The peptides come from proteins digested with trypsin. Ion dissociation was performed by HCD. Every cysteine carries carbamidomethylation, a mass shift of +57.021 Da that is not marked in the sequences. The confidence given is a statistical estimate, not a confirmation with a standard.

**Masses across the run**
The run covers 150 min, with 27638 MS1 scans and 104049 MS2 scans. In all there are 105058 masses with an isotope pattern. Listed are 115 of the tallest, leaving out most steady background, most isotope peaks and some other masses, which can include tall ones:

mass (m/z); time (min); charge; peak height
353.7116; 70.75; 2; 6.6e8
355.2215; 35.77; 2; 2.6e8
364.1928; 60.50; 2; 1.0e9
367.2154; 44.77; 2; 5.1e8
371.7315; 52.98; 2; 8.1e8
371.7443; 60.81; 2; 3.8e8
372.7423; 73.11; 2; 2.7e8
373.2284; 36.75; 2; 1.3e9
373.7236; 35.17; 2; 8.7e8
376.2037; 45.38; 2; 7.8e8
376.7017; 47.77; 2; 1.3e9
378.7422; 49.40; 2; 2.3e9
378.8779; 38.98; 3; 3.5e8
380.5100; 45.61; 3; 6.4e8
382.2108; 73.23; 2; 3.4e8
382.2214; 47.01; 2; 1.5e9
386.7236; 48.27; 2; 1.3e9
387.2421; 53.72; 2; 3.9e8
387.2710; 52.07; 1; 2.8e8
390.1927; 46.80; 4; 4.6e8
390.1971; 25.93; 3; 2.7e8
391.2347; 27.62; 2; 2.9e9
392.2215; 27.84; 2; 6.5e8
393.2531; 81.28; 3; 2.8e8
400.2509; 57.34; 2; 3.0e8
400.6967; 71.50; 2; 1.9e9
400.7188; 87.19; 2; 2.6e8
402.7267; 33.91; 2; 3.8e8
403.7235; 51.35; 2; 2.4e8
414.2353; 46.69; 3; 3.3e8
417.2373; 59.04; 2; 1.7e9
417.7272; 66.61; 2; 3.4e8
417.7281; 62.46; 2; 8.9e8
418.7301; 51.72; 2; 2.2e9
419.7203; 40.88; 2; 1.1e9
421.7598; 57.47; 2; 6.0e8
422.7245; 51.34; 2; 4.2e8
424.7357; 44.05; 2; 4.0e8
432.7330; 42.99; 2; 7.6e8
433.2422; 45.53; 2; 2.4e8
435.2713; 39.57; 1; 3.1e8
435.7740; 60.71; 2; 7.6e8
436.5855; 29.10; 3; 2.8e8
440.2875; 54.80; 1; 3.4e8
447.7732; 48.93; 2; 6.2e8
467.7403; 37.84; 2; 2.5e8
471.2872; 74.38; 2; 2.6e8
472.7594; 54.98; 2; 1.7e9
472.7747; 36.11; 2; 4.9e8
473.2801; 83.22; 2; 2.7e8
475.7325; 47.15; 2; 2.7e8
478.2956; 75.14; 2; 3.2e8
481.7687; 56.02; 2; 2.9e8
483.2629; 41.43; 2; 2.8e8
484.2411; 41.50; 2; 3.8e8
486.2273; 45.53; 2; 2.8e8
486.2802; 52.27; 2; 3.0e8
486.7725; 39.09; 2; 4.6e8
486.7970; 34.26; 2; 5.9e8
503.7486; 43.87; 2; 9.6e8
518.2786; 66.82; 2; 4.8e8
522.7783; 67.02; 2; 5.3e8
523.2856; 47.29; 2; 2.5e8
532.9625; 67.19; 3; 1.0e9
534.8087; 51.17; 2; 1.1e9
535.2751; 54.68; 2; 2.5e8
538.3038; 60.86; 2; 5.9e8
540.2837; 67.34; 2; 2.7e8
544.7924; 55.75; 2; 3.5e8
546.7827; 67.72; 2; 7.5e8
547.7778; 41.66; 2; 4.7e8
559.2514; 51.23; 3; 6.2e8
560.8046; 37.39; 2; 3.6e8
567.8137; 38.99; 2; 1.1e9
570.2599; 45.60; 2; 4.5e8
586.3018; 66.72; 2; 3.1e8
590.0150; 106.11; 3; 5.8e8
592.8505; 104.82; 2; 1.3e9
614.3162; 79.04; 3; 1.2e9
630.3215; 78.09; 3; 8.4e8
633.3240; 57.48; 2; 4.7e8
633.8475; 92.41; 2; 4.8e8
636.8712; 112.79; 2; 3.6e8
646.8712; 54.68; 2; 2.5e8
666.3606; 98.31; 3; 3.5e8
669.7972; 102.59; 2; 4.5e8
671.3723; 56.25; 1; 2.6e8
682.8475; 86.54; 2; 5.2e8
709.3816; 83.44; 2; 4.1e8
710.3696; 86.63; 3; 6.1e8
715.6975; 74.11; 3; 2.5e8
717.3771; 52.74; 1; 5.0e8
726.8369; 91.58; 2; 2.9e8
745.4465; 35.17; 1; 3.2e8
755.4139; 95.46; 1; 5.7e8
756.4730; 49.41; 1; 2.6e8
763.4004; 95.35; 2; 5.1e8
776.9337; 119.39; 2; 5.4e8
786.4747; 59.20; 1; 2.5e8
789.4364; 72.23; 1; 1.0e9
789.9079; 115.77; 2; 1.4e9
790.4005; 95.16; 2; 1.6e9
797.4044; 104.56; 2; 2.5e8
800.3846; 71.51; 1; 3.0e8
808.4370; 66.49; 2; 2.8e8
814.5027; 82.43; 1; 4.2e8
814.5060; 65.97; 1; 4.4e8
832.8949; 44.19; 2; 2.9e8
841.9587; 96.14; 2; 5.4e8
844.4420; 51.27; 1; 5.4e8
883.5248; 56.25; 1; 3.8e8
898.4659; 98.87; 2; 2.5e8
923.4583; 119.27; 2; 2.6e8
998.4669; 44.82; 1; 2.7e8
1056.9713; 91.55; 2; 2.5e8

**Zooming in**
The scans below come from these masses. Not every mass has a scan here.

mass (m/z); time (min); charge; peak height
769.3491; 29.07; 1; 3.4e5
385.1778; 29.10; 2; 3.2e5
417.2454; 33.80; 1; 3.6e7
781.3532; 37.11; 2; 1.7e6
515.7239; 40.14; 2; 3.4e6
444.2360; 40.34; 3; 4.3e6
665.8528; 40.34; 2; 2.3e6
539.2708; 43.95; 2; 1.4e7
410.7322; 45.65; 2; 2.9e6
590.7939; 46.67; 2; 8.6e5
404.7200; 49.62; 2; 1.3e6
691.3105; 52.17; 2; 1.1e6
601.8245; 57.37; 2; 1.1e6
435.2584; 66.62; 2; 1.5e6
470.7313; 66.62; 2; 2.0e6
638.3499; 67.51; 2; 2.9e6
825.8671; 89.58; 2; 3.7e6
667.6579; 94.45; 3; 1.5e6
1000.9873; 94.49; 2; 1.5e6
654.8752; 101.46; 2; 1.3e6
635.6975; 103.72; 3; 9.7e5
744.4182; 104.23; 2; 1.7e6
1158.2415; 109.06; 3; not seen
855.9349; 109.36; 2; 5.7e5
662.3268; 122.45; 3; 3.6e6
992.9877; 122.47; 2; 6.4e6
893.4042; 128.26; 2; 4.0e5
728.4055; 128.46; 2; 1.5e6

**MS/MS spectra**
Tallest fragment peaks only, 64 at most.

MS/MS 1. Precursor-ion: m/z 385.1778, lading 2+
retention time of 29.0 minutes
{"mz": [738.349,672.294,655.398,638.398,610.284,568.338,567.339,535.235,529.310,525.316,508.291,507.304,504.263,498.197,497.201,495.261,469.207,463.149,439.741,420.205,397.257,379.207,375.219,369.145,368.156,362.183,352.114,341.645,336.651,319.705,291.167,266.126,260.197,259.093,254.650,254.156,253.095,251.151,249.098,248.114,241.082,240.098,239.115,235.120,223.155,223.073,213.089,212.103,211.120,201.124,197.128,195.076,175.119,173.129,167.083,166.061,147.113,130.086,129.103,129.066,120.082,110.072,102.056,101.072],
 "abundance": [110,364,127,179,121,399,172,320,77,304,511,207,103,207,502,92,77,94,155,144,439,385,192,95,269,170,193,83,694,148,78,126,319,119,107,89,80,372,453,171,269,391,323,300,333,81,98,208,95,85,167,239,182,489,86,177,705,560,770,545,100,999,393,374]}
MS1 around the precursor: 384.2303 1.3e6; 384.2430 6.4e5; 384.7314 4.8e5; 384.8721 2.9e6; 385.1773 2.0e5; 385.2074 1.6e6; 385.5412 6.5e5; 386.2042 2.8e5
Plausible peptides:
#1 PHDEGSK - 0.95
Assigned peaks:
147.113 y1
291.167 y3
420.205 y4
535.235 y5
672.294 y6
336.651 y6++
235.120 b2
240.098 b4++
129.103 y1-H2O
130.086 y1-NH3
102.056 imm E
110.072 imm H

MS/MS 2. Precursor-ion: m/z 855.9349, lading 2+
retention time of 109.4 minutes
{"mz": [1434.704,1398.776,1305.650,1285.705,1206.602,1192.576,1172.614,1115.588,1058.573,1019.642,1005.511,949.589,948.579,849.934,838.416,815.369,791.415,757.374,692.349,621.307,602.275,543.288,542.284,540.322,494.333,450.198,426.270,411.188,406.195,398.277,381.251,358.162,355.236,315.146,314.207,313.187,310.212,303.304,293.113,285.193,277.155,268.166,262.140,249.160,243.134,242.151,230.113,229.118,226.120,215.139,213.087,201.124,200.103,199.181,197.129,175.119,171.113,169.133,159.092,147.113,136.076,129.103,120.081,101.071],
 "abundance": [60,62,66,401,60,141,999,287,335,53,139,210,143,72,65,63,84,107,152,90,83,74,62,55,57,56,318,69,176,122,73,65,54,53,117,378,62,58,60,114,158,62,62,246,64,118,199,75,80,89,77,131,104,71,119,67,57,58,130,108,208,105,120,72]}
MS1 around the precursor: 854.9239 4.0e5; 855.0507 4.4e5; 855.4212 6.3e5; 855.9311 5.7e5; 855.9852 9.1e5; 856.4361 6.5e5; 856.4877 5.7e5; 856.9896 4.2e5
Plausible peptides:
#1 IYELGELQDQFIDK - 0.75
Assigned peaks:
147.113 y1
262.140 y2
1192.576 y10
1305.650 y11
1434.704 y12
277.155 b2
406.195 b3
129.103 y1-H2O
249.160 a2
101.071 imm Q
120.081 imm F
136.076 imm Y

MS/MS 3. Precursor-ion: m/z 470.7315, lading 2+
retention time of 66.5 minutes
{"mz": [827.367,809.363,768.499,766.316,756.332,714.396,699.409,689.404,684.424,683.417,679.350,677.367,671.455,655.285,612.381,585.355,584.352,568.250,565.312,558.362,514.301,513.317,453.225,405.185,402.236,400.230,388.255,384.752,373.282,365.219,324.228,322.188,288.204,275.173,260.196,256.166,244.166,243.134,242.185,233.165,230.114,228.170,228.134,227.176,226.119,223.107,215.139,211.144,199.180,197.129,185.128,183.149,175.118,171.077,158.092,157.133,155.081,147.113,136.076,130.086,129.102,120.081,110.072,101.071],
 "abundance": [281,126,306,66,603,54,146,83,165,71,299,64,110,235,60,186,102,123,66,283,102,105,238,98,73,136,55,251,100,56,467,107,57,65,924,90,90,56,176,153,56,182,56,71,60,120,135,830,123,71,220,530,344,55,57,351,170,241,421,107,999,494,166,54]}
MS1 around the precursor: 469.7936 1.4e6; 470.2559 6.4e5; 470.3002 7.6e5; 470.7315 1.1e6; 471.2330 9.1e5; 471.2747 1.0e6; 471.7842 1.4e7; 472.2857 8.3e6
Plausible peptides:
#1 LATSDMFR - 0.99
Assigned peaks:
175.118 y1
322.188 y2
453.225 y3
568.250 y4
655.285 y5
756.332 y6
827.367 y7
185.128 b2
158.092 y1-NH3
809.363 y7-H2O
405.185 y7-H2O++
157.133 a2
120.081 imm F

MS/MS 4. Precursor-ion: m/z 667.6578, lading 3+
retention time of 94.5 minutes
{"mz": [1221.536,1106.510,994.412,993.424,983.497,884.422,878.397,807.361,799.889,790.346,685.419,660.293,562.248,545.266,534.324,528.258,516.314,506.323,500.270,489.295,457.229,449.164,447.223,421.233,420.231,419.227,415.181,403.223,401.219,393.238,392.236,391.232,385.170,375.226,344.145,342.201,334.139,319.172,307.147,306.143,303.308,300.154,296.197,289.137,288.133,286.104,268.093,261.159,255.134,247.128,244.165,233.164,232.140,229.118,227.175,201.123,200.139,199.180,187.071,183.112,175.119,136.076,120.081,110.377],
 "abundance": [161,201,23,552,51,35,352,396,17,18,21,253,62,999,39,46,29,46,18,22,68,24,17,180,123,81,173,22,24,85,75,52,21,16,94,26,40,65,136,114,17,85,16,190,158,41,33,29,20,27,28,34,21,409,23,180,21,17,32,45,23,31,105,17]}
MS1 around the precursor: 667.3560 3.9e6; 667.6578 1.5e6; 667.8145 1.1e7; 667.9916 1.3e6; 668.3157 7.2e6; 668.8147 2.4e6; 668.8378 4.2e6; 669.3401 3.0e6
Plausible peptides:
#1 [+42.0106]-SSSVASTENIVENM[+15.9949]LHPK - 0.60
Assigned peaks:
244.165 y2
884.422 y7
983.497 y8
799.889 y14++
286.104 b3-H2O
385.170 b4-H2O

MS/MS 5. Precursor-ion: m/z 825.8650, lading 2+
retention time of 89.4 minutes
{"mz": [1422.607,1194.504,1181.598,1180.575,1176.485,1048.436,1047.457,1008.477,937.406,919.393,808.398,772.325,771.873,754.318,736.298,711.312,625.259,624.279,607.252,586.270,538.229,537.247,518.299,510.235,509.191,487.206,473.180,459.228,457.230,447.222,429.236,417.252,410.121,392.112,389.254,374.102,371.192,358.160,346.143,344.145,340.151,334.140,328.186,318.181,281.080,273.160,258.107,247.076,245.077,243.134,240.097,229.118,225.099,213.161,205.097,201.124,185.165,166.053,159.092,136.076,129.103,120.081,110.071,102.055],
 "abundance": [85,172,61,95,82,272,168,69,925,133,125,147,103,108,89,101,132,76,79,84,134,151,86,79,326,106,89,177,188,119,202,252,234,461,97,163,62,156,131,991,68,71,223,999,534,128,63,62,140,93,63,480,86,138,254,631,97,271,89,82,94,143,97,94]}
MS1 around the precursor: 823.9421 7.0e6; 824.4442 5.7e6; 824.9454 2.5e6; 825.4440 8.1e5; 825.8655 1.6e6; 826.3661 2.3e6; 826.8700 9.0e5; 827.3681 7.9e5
Plausible peptides:
#1 VEDIEQPESSHSFF - 0.99
Assigned peaks:
537.247 y4
624.279 y5
711.312 y6
937.406 y8
1194.504 y10
1422.607 y12
229.118 b2
344.145 b3
457.230 b4
586.270 b5
919.393 y8-H2O
1047.457 y9-H2O
1048.436 y9-NH3
1176.485 y10-H2O
201.124 a2
429.236 a4
340.151 internal EDI-H2O
358.160 internal EDI
371.192 internal IEQ
487.206 internal EDIE
538.229 internal PESSH
625.259 internal PESSHS
102.055 imm E
110.071 imm H
120.081 imm F

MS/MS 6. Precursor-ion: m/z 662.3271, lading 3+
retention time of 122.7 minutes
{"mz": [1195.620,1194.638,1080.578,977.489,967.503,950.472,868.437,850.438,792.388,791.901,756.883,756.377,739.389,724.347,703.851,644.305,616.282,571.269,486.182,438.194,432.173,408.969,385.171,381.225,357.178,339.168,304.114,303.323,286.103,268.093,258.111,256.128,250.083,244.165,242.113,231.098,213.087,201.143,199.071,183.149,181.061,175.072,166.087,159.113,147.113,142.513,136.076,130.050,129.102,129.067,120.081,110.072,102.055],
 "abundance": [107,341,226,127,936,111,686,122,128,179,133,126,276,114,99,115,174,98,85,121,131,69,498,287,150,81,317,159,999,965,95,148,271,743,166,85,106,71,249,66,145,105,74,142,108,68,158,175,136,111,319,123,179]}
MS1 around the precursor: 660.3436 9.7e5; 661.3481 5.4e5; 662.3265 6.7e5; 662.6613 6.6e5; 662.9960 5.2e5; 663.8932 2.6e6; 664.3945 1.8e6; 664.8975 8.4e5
Plausible peptides:
#1 [+42.0106]-SSSVASTENIVENMLHPK - 0.99
Assigned peaks:
147.113 y1
244.165 y2
381.225 y3
739.389 y6
868.437 y7
967.503 y8
1080.578 y9
1194.638 y10
756.377 y13++
791.901 y14++
130.050 b1
304.114 b3
129.102 y1-H2O
950.472 y8-NH3
703.851 y12-H2O++
199.071 b2-H2O
286.103 b3-H2O
385.171 b4-H2O
102.055 a1
175.072 internal SS
213.087 internal TE-H2O
231.098 internal TE
339.168 internal ENI-H2O
357.178 internal ENI
432.173 internal STEN
110.072 imm H
756.883 y13++ isotope

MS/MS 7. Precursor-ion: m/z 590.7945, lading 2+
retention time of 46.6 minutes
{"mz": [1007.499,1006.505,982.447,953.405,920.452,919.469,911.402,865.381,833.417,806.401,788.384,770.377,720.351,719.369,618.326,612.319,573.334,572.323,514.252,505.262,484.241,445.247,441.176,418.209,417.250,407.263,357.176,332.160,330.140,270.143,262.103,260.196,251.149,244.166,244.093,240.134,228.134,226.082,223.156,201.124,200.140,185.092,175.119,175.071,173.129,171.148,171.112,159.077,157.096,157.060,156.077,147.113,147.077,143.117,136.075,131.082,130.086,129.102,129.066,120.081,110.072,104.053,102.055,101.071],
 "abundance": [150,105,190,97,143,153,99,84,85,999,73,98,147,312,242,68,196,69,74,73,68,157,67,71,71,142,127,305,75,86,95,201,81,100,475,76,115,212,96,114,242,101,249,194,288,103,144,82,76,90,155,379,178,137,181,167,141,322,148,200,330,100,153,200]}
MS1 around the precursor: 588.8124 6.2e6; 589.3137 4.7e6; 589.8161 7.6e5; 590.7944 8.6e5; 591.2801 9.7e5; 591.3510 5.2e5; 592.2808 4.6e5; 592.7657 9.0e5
Plausible peptides:
#1 SSSISTSLNER - 0.95
Assigned peaks:
175.119 y1
418.209 y3
618.326 y5
719.369 y6
806.401 y7
1006.505 y9
175.071 b2
262.103 b3
788.384 y7-H2O
157.060 b2-H2O
244.093 b3-H2O
357.176 b4-H2O
147.077 a2
102.055 imm E

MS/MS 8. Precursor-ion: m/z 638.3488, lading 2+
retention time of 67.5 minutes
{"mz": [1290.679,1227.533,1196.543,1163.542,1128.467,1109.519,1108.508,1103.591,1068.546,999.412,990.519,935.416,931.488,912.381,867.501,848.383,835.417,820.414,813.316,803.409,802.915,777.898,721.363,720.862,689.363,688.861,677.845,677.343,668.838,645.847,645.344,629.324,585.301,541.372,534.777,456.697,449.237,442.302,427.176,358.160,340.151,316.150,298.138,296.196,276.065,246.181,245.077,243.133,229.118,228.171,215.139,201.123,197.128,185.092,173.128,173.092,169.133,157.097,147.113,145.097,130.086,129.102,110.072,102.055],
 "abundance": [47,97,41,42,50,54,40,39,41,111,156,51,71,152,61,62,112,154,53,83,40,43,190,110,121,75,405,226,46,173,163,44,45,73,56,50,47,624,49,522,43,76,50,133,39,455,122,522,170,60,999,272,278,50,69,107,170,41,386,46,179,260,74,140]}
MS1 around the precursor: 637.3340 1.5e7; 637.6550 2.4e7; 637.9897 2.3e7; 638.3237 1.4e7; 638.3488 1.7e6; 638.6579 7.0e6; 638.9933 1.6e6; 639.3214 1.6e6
Plausible peptides:
#1 TALGLGNSLGGSTK - 0.85
Assigned peaks:
147.113 y1
449.237 y5
820.414 y9
990.519 y11
173.092 b2
129.102 y1-H2O
130.086 y1-NH3
145.097 a2

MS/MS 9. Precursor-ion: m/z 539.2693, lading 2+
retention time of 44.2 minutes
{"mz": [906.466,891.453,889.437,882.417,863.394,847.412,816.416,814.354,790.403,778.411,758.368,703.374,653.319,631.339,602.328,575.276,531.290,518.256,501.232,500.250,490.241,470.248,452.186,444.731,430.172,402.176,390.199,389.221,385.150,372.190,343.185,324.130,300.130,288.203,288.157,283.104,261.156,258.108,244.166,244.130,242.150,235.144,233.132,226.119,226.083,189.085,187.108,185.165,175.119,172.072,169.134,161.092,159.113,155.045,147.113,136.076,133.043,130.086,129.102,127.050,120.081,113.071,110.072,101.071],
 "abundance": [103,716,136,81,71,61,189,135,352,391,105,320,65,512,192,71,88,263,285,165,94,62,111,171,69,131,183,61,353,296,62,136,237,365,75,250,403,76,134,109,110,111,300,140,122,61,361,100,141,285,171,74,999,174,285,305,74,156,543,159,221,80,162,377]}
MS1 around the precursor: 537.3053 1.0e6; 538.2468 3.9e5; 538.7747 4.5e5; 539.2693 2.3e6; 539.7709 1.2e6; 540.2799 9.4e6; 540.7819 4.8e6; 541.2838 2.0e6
Plausible peptides:
#1 GNQFLQENK - 0.99
Assigned peaks:
147.113 y1
261.156 y2
390.199 y3
518.256 y4
631.339 y5
778.411 y6
906.466 y7
172.072 b2
300.130 b3
129.102 y1-H2O
130.086 y1-NH3
244.130 y2-NH3
372.190 y3-H2O
500.250 y4-H2O
501.232 y4-NH3
889.437 y7-NH3
444.731 y7-H2O++
155.045 b2-NH3
283.104 b3-NH3
430.172 b4-NH3
389.221 internal QFL
101.071 imm Q
120.081 imm F

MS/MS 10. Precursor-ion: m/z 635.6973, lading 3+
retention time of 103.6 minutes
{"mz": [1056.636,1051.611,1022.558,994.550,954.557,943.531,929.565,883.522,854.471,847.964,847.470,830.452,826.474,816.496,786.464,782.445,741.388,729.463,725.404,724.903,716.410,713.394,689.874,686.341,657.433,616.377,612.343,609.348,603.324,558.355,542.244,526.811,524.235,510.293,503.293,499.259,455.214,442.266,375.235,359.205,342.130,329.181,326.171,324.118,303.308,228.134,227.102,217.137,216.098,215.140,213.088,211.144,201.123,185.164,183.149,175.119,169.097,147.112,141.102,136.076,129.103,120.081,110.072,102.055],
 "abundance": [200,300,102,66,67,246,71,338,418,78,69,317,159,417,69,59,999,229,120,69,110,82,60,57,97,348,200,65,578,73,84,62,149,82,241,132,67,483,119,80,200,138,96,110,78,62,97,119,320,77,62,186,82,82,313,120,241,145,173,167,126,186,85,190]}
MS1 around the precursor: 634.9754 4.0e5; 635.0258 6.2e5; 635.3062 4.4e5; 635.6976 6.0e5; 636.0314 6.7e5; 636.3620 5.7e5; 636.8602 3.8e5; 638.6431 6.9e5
Plausible peptides:
#1 RGDLGIEIPAPEVLAVQK - 0.99
Assigned peaks:
147.112 y1
558.355 y5
657.433 y6
786.464 y7
883.522 y8
442.266 y8++
954.557 y9
1051.611 y10
499.259 b5
612.343 b6
741.388 b7
854.471 b8
1022.558 b10
129.103 y1-H2O
713.394 a7
826.474 a8
326.171 internal PEV
510.293 internal PEVLA
102.055 imm E

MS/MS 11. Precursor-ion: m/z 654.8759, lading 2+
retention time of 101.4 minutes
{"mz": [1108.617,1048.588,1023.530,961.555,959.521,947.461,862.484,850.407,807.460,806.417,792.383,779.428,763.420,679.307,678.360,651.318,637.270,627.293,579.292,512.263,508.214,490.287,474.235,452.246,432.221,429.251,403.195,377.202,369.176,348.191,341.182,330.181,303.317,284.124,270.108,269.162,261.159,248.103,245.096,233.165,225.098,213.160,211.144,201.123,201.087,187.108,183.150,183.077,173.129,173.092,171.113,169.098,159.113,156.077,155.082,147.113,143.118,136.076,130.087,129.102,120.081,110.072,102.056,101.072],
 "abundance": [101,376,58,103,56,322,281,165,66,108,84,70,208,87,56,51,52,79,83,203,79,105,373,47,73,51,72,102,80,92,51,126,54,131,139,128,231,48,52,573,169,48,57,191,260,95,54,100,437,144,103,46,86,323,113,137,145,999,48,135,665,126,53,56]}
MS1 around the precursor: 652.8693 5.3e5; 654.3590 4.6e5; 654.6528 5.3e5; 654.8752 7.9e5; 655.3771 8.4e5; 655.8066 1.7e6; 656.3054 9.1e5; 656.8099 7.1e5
Plausible peptides:
#1 FLSVVSSVLTEK - 0.99
Assigned peaks:
147.113 y1
377.202 y3
490.287 y4
763.420 y7
862.484 y8
961.555 y9
1048.588 y10
261.159 b2
348.191 b3
129.102 y1-H2O
130.087 y1-NH3
330.181 b3-H2O
429.251 b4-H2O
233.165 a2
102.056 imm E
120.081 imm F

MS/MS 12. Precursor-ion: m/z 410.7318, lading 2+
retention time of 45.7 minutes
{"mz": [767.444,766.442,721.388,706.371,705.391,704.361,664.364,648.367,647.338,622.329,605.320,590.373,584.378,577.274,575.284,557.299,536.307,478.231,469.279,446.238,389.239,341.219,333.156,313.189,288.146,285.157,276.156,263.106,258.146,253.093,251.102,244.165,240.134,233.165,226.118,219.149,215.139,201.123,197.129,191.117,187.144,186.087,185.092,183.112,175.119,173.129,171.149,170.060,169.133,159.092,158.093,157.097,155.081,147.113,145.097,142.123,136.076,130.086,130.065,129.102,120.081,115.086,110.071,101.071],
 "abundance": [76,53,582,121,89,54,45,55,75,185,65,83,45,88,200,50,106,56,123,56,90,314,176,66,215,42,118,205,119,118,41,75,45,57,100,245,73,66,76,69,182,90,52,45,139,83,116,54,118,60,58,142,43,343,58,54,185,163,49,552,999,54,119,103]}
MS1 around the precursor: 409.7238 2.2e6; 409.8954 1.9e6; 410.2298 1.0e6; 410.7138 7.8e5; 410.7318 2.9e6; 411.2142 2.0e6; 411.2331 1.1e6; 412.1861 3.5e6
Plausible peptides:
#1 VGQFIEK - 0.99
Assigned peaks:
147.113 y1
276.156 y2
389.239 y3
536.307 y4
664.364 y5
721.388 y6
157.097 b2
285.157 b3
130.086 y1-NH3
258.146 y2-H2O
647.338 y5-NH3
704.361 y6-NH3
129.102 a2
158.093 internal GQ-CO
186.087 internal GQ
333.156 internal GQF
446.238 internal GQFI
101.071 imm Q
120.081 imm F

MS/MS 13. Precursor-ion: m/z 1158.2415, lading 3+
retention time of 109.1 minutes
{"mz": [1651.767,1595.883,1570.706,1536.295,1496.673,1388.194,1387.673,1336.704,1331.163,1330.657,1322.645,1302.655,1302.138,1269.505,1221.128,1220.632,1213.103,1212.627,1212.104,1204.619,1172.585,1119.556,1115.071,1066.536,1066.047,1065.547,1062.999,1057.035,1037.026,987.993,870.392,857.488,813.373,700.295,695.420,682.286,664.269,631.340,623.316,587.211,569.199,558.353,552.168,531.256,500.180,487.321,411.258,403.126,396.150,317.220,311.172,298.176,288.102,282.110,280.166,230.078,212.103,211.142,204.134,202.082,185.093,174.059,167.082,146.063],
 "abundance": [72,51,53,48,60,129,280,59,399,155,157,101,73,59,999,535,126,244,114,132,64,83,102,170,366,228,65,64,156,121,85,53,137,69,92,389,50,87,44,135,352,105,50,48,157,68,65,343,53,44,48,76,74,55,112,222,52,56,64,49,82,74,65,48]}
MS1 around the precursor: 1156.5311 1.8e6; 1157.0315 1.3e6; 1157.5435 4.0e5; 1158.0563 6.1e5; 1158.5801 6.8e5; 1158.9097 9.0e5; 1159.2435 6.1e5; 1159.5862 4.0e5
Plausible peptides:
#1 [+42.0106]-MNDPSLLGYPNVGPQQQQQQQQQQHAGLLGK - 0.99
Assigned peaks:
204.134 y2
317.220 y3
487.321 y5
558.353 y6
695.420 y7
1037.026 y18++
1065.547 y19++
1115.071 y20++
1220.632 y22++
1302.138 y23++
1330.657 y24++
174.059 b1
288.102 b2
403.126 b3
500.180 b4
587.211 b5
700.295 b6
813.373 b7
870.392 b8
1057.035 y19-NH3++
1212.104 y22-NH3++
569.199 b5-H2O
682.286 b6-H2O
146.063 a1
167.082 internal PS-H2O
185.093 internal PS
202.082 internal ND-CO
212.103 internal PN
230.078 internal ND
280.166 internal PSL-H2O
298.176 internal PSL
311.172 internal PNV
411.258 internal PSLL
631.340 internal PSLLGY
1066.047 y19++ isotope
1221.128 y22++ isotope
1331.163 y24++ isotope

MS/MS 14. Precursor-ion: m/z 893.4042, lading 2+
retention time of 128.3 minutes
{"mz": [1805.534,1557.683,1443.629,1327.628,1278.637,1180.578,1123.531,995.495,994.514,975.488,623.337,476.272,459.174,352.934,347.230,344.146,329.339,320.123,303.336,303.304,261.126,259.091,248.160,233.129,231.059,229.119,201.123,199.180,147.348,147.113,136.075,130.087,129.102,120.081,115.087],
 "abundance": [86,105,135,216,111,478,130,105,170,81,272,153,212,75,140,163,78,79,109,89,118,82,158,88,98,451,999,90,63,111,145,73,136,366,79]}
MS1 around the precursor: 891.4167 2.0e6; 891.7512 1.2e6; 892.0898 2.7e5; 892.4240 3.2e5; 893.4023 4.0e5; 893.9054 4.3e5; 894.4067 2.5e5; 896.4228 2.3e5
Plausible peptides:
#1 DLDDFGEEELFEVTK - 0.99
Assigned peaks:
147.113 y1
248.160 y2
347.230 y3
476.272 y4
623.337 y5
994.514 y8
1180.578 y10
1327.628 y11
1557.683 y13
229.119 b2
344.146 b3
459.174 b4
129.102 y1-H2O
130.087 y1-NH3
201.123 a2
231.059 internal DD
259.091 internal EE
320.123 internal DFG
120.081 imm F

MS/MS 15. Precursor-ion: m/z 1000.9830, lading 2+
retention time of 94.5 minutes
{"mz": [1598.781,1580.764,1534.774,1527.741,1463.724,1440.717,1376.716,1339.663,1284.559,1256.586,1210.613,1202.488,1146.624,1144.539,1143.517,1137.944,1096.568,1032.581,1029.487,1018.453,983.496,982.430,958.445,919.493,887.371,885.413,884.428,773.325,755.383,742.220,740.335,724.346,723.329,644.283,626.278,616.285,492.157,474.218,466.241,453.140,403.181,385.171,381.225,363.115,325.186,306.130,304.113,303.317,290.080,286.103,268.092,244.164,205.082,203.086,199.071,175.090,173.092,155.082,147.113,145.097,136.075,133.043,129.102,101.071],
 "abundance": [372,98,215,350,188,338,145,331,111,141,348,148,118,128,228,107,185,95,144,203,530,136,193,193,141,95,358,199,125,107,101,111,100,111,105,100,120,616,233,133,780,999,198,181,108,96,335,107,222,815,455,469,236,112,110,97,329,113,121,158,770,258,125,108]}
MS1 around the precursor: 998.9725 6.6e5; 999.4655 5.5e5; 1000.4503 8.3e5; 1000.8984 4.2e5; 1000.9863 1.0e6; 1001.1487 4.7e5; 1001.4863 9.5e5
Against scan 6, the neutral mass is about 15.99 Da heavier. Shared peaks include scan 6's b3, y1, y2 and y3. Moved by the same mass: scan 6's y6 to 755.383, y7 to 884.428, y8 to 983.496, y9 to 1096.568, y10 to 1210.613.
Plausible peptides:
#1 [+42.0106]-SSSVASTENIVENM[+15.9949]LHPK - 0.99
Assigned peaks:
147.113 y1
244.164 y2
381.225 y3
755.383 y6
884.428 y7
983.496 y8
1096.568 y9
1210.613 y10
1339.663 y11
1440.717 y12
1527.741 y13
1598.781 y14
304.113 b3
403.181 b4
474.218 b5
129.102 y1-H2O
919.493 y8-CH4SO
1032.581 y9-CH4SO
1146.624 y10-CH4SO
1376.716 y12-CH4SO
1534.774 y14-CH4SO
1580.764 y14-H2O
199.071 b2-H2O
286.103 b3-H2O
385.171 b4-H2O
644.283 b7-H2O
773.325 b8-H2O
887.371 b9-H2O

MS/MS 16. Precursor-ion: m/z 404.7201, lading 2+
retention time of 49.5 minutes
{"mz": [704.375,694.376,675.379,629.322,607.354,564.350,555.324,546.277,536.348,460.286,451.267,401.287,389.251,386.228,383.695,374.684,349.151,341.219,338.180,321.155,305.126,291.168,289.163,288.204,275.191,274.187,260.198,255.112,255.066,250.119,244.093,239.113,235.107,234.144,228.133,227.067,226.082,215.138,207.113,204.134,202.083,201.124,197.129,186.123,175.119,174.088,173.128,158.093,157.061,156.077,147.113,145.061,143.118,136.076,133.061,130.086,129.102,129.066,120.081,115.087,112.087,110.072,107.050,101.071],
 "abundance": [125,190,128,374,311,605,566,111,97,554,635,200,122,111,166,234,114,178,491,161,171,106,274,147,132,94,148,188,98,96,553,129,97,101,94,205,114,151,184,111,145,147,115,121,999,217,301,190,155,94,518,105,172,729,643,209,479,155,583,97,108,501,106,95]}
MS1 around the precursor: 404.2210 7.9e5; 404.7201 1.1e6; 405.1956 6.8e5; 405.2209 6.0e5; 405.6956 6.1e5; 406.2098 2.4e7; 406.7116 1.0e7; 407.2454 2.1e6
Plausible peptides:
#1 NSFATLR - 0.99
Assigned peaks:
175.119 y1
288.204 y2
389.251 y3
460.286 y4
607.354 y5
202.083 b2
349.151 b3
158.093 y1-NH3
174.088 a2
321.155 a3
112.087 imm R-NH3
120.081 imm F

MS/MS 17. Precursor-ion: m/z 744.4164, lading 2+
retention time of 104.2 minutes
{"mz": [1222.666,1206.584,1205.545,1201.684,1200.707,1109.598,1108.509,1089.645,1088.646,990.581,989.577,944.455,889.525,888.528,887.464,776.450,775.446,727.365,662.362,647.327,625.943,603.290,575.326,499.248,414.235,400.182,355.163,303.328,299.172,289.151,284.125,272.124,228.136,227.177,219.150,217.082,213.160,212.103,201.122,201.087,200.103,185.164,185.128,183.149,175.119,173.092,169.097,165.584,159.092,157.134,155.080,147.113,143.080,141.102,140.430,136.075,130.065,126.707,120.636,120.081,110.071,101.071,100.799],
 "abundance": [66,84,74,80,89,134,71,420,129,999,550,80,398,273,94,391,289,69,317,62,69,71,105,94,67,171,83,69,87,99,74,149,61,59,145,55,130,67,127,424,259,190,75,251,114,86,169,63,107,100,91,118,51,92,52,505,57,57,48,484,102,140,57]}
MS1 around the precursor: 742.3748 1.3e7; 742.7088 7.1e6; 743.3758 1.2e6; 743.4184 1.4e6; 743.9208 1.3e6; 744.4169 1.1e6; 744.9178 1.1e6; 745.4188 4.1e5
Plausible peptides:
#1 AEAQVTLISPFVGR - 0.99
Assigned peaks:
175.119 y1
575.326 y5
662.362 y6
775.446 y7
888.528 y8
989.577 y9
1088.646 y10
201.087 b2
272.124 b3
400.182 b4
499.248 b5
173.092 a2
299.172 internal AQV
101.071 imm Q
120.081 imm F

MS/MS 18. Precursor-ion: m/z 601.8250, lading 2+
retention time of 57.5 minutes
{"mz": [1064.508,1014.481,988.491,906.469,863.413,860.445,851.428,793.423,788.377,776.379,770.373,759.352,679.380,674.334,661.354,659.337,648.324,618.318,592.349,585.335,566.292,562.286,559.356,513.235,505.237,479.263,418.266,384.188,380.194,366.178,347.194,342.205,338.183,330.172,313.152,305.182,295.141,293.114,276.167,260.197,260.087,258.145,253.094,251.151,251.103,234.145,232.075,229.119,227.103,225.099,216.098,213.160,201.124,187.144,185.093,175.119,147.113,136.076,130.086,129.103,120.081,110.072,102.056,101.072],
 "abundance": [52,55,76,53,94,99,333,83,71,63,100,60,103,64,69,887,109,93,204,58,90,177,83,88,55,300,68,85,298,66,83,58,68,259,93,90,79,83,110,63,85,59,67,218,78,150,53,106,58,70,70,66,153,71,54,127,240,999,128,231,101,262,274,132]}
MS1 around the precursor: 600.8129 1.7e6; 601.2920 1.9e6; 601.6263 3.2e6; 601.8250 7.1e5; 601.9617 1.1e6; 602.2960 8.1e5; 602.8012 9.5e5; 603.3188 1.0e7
Plausible peptides:
#1 ITQEIINDTR - 0.90
Assigned peaks:
175.119 y1
276.167 y2
505.237 y4
618.318 y5
860.445 y7
988.491 y8
585.335 b5
187.144 a2
101.072 imm Q
102.056 imm E
Another precursor seems to contribute: LHEVISGDYEPSQAEK, 3+, precursor 601.29. Ions: y1 147.113, b2 251.151, y3 347.194, b3 380.194, b4 479.263, y5 562.286, b5 592.349, y6 659.337, b6 679.380, y7 788.377, b8 851.428

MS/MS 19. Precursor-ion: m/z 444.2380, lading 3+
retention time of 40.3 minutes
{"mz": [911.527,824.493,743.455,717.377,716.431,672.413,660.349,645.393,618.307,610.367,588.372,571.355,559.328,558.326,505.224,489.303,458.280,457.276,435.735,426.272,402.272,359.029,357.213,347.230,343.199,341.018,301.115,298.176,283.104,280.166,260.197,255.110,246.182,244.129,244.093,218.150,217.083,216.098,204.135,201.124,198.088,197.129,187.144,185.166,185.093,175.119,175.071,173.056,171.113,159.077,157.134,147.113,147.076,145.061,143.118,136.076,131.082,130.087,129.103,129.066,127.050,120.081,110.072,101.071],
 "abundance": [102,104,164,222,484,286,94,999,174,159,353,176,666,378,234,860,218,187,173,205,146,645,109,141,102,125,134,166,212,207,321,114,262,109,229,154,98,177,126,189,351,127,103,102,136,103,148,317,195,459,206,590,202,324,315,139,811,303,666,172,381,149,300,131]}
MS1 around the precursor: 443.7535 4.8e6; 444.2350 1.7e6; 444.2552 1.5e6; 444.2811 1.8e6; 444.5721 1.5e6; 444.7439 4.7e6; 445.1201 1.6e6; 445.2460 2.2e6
Plausible peptides:
#1 SASSSSTINHVLK - 0.99
Assigned peaks:
147.113 y1
260.197 y2
610.367 y5
824.493 y7
911.527 y8
159.077 b2
129.103 y1-H2O
130.087 y1-NH3
131.082 a2
110.072 imm H
Another precursor seems to contribute: GDAGVSGVVK, 2+, precursor 444.74. Ions: b2 173.056, b3 244.093, y2 246.182, b4 301.115, y4 402.272, y5 489.303, y6 588.372, y7 645.393, y8 716.431

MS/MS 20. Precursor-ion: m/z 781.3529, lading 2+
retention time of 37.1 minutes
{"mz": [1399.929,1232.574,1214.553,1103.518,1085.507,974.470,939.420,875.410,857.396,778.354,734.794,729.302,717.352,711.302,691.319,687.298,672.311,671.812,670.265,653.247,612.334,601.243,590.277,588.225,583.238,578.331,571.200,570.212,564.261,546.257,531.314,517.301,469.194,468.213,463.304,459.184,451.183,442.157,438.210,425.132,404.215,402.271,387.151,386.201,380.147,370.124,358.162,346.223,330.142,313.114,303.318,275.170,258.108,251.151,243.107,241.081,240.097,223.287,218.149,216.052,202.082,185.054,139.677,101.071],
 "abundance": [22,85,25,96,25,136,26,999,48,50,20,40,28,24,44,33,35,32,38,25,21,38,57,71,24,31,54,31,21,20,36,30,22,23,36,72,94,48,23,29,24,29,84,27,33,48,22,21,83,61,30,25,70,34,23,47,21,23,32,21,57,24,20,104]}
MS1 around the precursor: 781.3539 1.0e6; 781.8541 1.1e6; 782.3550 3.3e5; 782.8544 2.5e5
Plausible peptides:
#1 SNQEEVPSTGEEQK - 0.99
Assigned peaks:
275.170 y2
404.215 y3
590.277 y5
691.319 y6
778.354 y7
875.410 y8
438.210 y8++
974.470 y9
1103.518 y10
1232.574 y11
202.082 b2
330.142 b3
459.184 b4
588.225 b5
687.298 b6
386.201 y3-H2O
857.396 y8-H2O
1085.507 y10-H2O
1214.553 y11-H2O
671.812 y12-H2O++
672.311 y12-NH3++
185.054 b2-NH3
313.114 b3-NH3
442.157 b4-NH3
570.212 b5-H2O
571.200 b5-NH3
670.265 b6-NH3
240.097 internal QE-H2O
243.107 internal NQ
258.108 internal QE
358.162 internal EEV
387.151 internal QEE
601.243 internal PSTGEE
101.071 imm Q

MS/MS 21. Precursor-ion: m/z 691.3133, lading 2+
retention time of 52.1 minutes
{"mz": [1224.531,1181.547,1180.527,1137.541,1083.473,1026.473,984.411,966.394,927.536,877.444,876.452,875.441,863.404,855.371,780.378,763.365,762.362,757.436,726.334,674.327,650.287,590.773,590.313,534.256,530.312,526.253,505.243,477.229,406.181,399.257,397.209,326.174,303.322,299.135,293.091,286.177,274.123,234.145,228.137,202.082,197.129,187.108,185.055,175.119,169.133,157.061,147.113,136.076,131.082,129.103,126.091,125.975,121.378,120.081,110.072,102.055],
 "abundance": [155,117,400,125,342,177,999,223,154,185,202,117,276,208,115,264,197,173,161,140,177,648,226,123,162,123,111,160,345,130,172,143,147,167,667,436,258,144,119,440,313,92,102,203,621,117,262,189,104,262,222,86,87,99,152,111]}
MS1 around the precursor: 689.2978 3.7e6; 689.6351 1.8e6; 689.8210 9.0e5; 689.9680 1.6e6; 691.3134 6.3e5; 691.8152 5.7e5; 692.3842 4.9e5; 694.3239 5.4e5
Plausible peptides:
#1 SNPVEEEAEYSK - 0.99
Assigned peaks:
147.113 y1
234.145 y2
397.209 y3
526.253 y4
726.334 y6
855.371 y7
984.411 y8
1083.473 y9
1180.527 y10
590.773 y10++
202.082 b2
299.135 b3
129.103 y1-H2O
966.394 y8-H2O
185.055 b2-NH3
326.174 internal PVE
102.055 imm E
136.076 imm Y

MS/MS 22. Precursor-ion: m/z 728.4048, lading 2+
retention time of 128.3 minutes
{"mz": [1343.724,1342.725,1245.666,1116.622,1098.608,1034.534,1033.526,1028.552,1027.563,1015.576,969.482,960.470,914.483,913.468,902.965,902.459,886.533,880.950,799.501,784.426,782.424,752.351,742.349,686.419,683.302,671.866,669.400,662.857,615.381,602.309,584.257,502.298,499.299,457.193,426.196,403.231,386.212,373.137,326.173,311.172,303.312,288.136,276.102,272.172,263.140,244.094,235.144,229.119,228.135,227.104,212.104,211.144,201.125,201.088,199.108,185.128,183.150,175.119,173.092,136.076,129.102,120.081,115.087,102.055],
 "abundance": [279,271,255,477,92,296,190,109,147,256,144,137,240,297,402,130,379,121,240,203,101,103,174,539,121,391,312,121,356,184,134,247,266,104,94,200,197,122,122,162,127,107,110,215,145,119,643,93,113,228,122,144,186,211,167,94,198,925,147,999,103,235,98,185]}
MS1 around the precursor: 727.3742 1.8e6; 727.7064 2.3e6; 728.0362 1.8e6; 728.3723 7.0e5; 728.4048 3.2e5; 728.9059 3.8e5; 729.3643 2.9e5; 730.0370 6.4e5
Plausible peptides:
#1 LPETESLALVIDR - 0.99
Assigned peaks:
175.119 y1
403.231 y3
502.298 y4
615.381 y5
686.419 y6
799.501 y7
886.533 y8
1015.576 y9
1116.622 y10
1245.666 y11
1342.725 y12
671.866 y12++
211.144 b2
1098.608 y10-H2O
662.857 y12-H2O++
183.150 a2
457.193 internal PETE
102.055 imm E
1343.724 y12 isotope

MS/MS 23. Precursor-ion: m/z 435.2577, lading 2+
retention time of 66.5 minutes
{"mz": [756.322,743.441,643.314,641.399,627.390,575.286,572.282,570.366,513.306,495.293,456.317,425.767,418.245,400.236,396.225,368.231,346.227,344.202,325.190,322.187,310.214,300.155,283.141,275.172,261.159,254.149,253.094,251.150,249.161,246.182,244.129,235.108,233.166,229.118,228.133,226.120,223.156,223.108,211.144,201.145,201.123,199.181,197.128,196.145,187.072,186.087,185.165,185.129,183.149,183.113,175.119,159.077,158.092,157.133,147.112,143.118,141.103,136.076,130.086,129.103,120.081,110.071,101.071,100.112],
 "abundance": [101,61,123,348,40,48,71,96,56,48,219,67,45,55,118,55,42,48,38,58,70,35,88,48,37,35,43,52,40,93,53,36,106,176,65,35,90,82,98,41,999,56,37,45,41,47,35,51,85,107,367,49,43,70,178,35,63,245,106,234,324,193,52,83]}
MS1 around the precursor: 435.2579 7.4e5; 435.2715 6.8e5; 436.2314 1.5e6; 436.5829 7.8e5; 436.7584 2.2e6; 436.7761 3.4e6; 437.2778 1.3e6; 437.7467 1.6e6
Plausible peptides:
#1 DLANPIVK - 0.98
Assigned peaks:
147.112 y1
246.182 y2
456.317 y4
570.366 y5
641.399 y6
229.118 b2
300.155 b3
129.103 y1-H2O
130.086 y1-NH3
201.123 a2
283.141 internal ANP
310.214 internal PIV
396.225 internal LANP

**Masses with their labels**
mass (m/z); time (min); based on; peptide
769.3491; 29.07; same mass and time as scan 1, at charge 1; PHDEGSK
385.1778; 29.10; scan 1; PHDEGSK
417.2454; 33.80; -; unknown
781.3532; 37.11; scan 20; SNQEEVPSTGEEQK
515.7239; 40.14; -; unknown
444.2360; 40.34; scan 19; SASSSSTINHVLK
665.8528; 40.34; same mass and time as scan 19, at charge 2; SASSSSTINHVLK
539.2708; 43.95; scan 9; GNQFLQENK
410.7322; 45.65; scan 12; VGQFIEK
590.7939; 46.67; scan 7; SSSISTSLNER
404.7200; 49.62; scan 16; NSFATLR
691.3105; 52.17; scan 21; SNPVEEEAEYSK
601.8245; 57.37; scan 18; ITQEIINDTR
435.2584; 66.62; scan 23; DLANPIVK
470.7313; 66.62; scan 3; LATSDMFR
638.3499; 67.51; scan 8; TALGLGNSLGGSTK
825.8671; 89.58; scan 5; VEDIEQPESSHSFF
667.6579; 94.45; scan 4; [+42.0106]-SSSVASTENIVENM[+15.9949]LHPK (uncertain)
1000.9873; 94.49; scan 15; [+42.0106]-SSSVASTENIVENM[+15.9949]LHPK
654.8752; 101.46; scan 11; FLSVVSSVLTEK
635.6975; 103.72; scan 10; RGDLGIEIPAPEVLAVQK
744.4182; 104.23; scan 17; AEAQVTLISPFVGR
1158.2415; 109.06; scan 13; [+42.0106]-MNDPSLLGYPNVGPQQQQQQQQQQHAGLLGK
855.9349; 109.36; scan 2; IYELGELQDQFIDK (uncertain)
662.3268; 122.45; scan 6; [+42.0106]-SSSVASTENIVENMLHPK
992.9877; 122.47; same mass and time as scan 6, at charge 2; [+42.0106]-SSSVASTENIVENMLHPK
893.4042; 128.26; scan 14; DLDDFGEEELFEVTK
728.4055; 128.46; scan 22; LPETESLALVIDR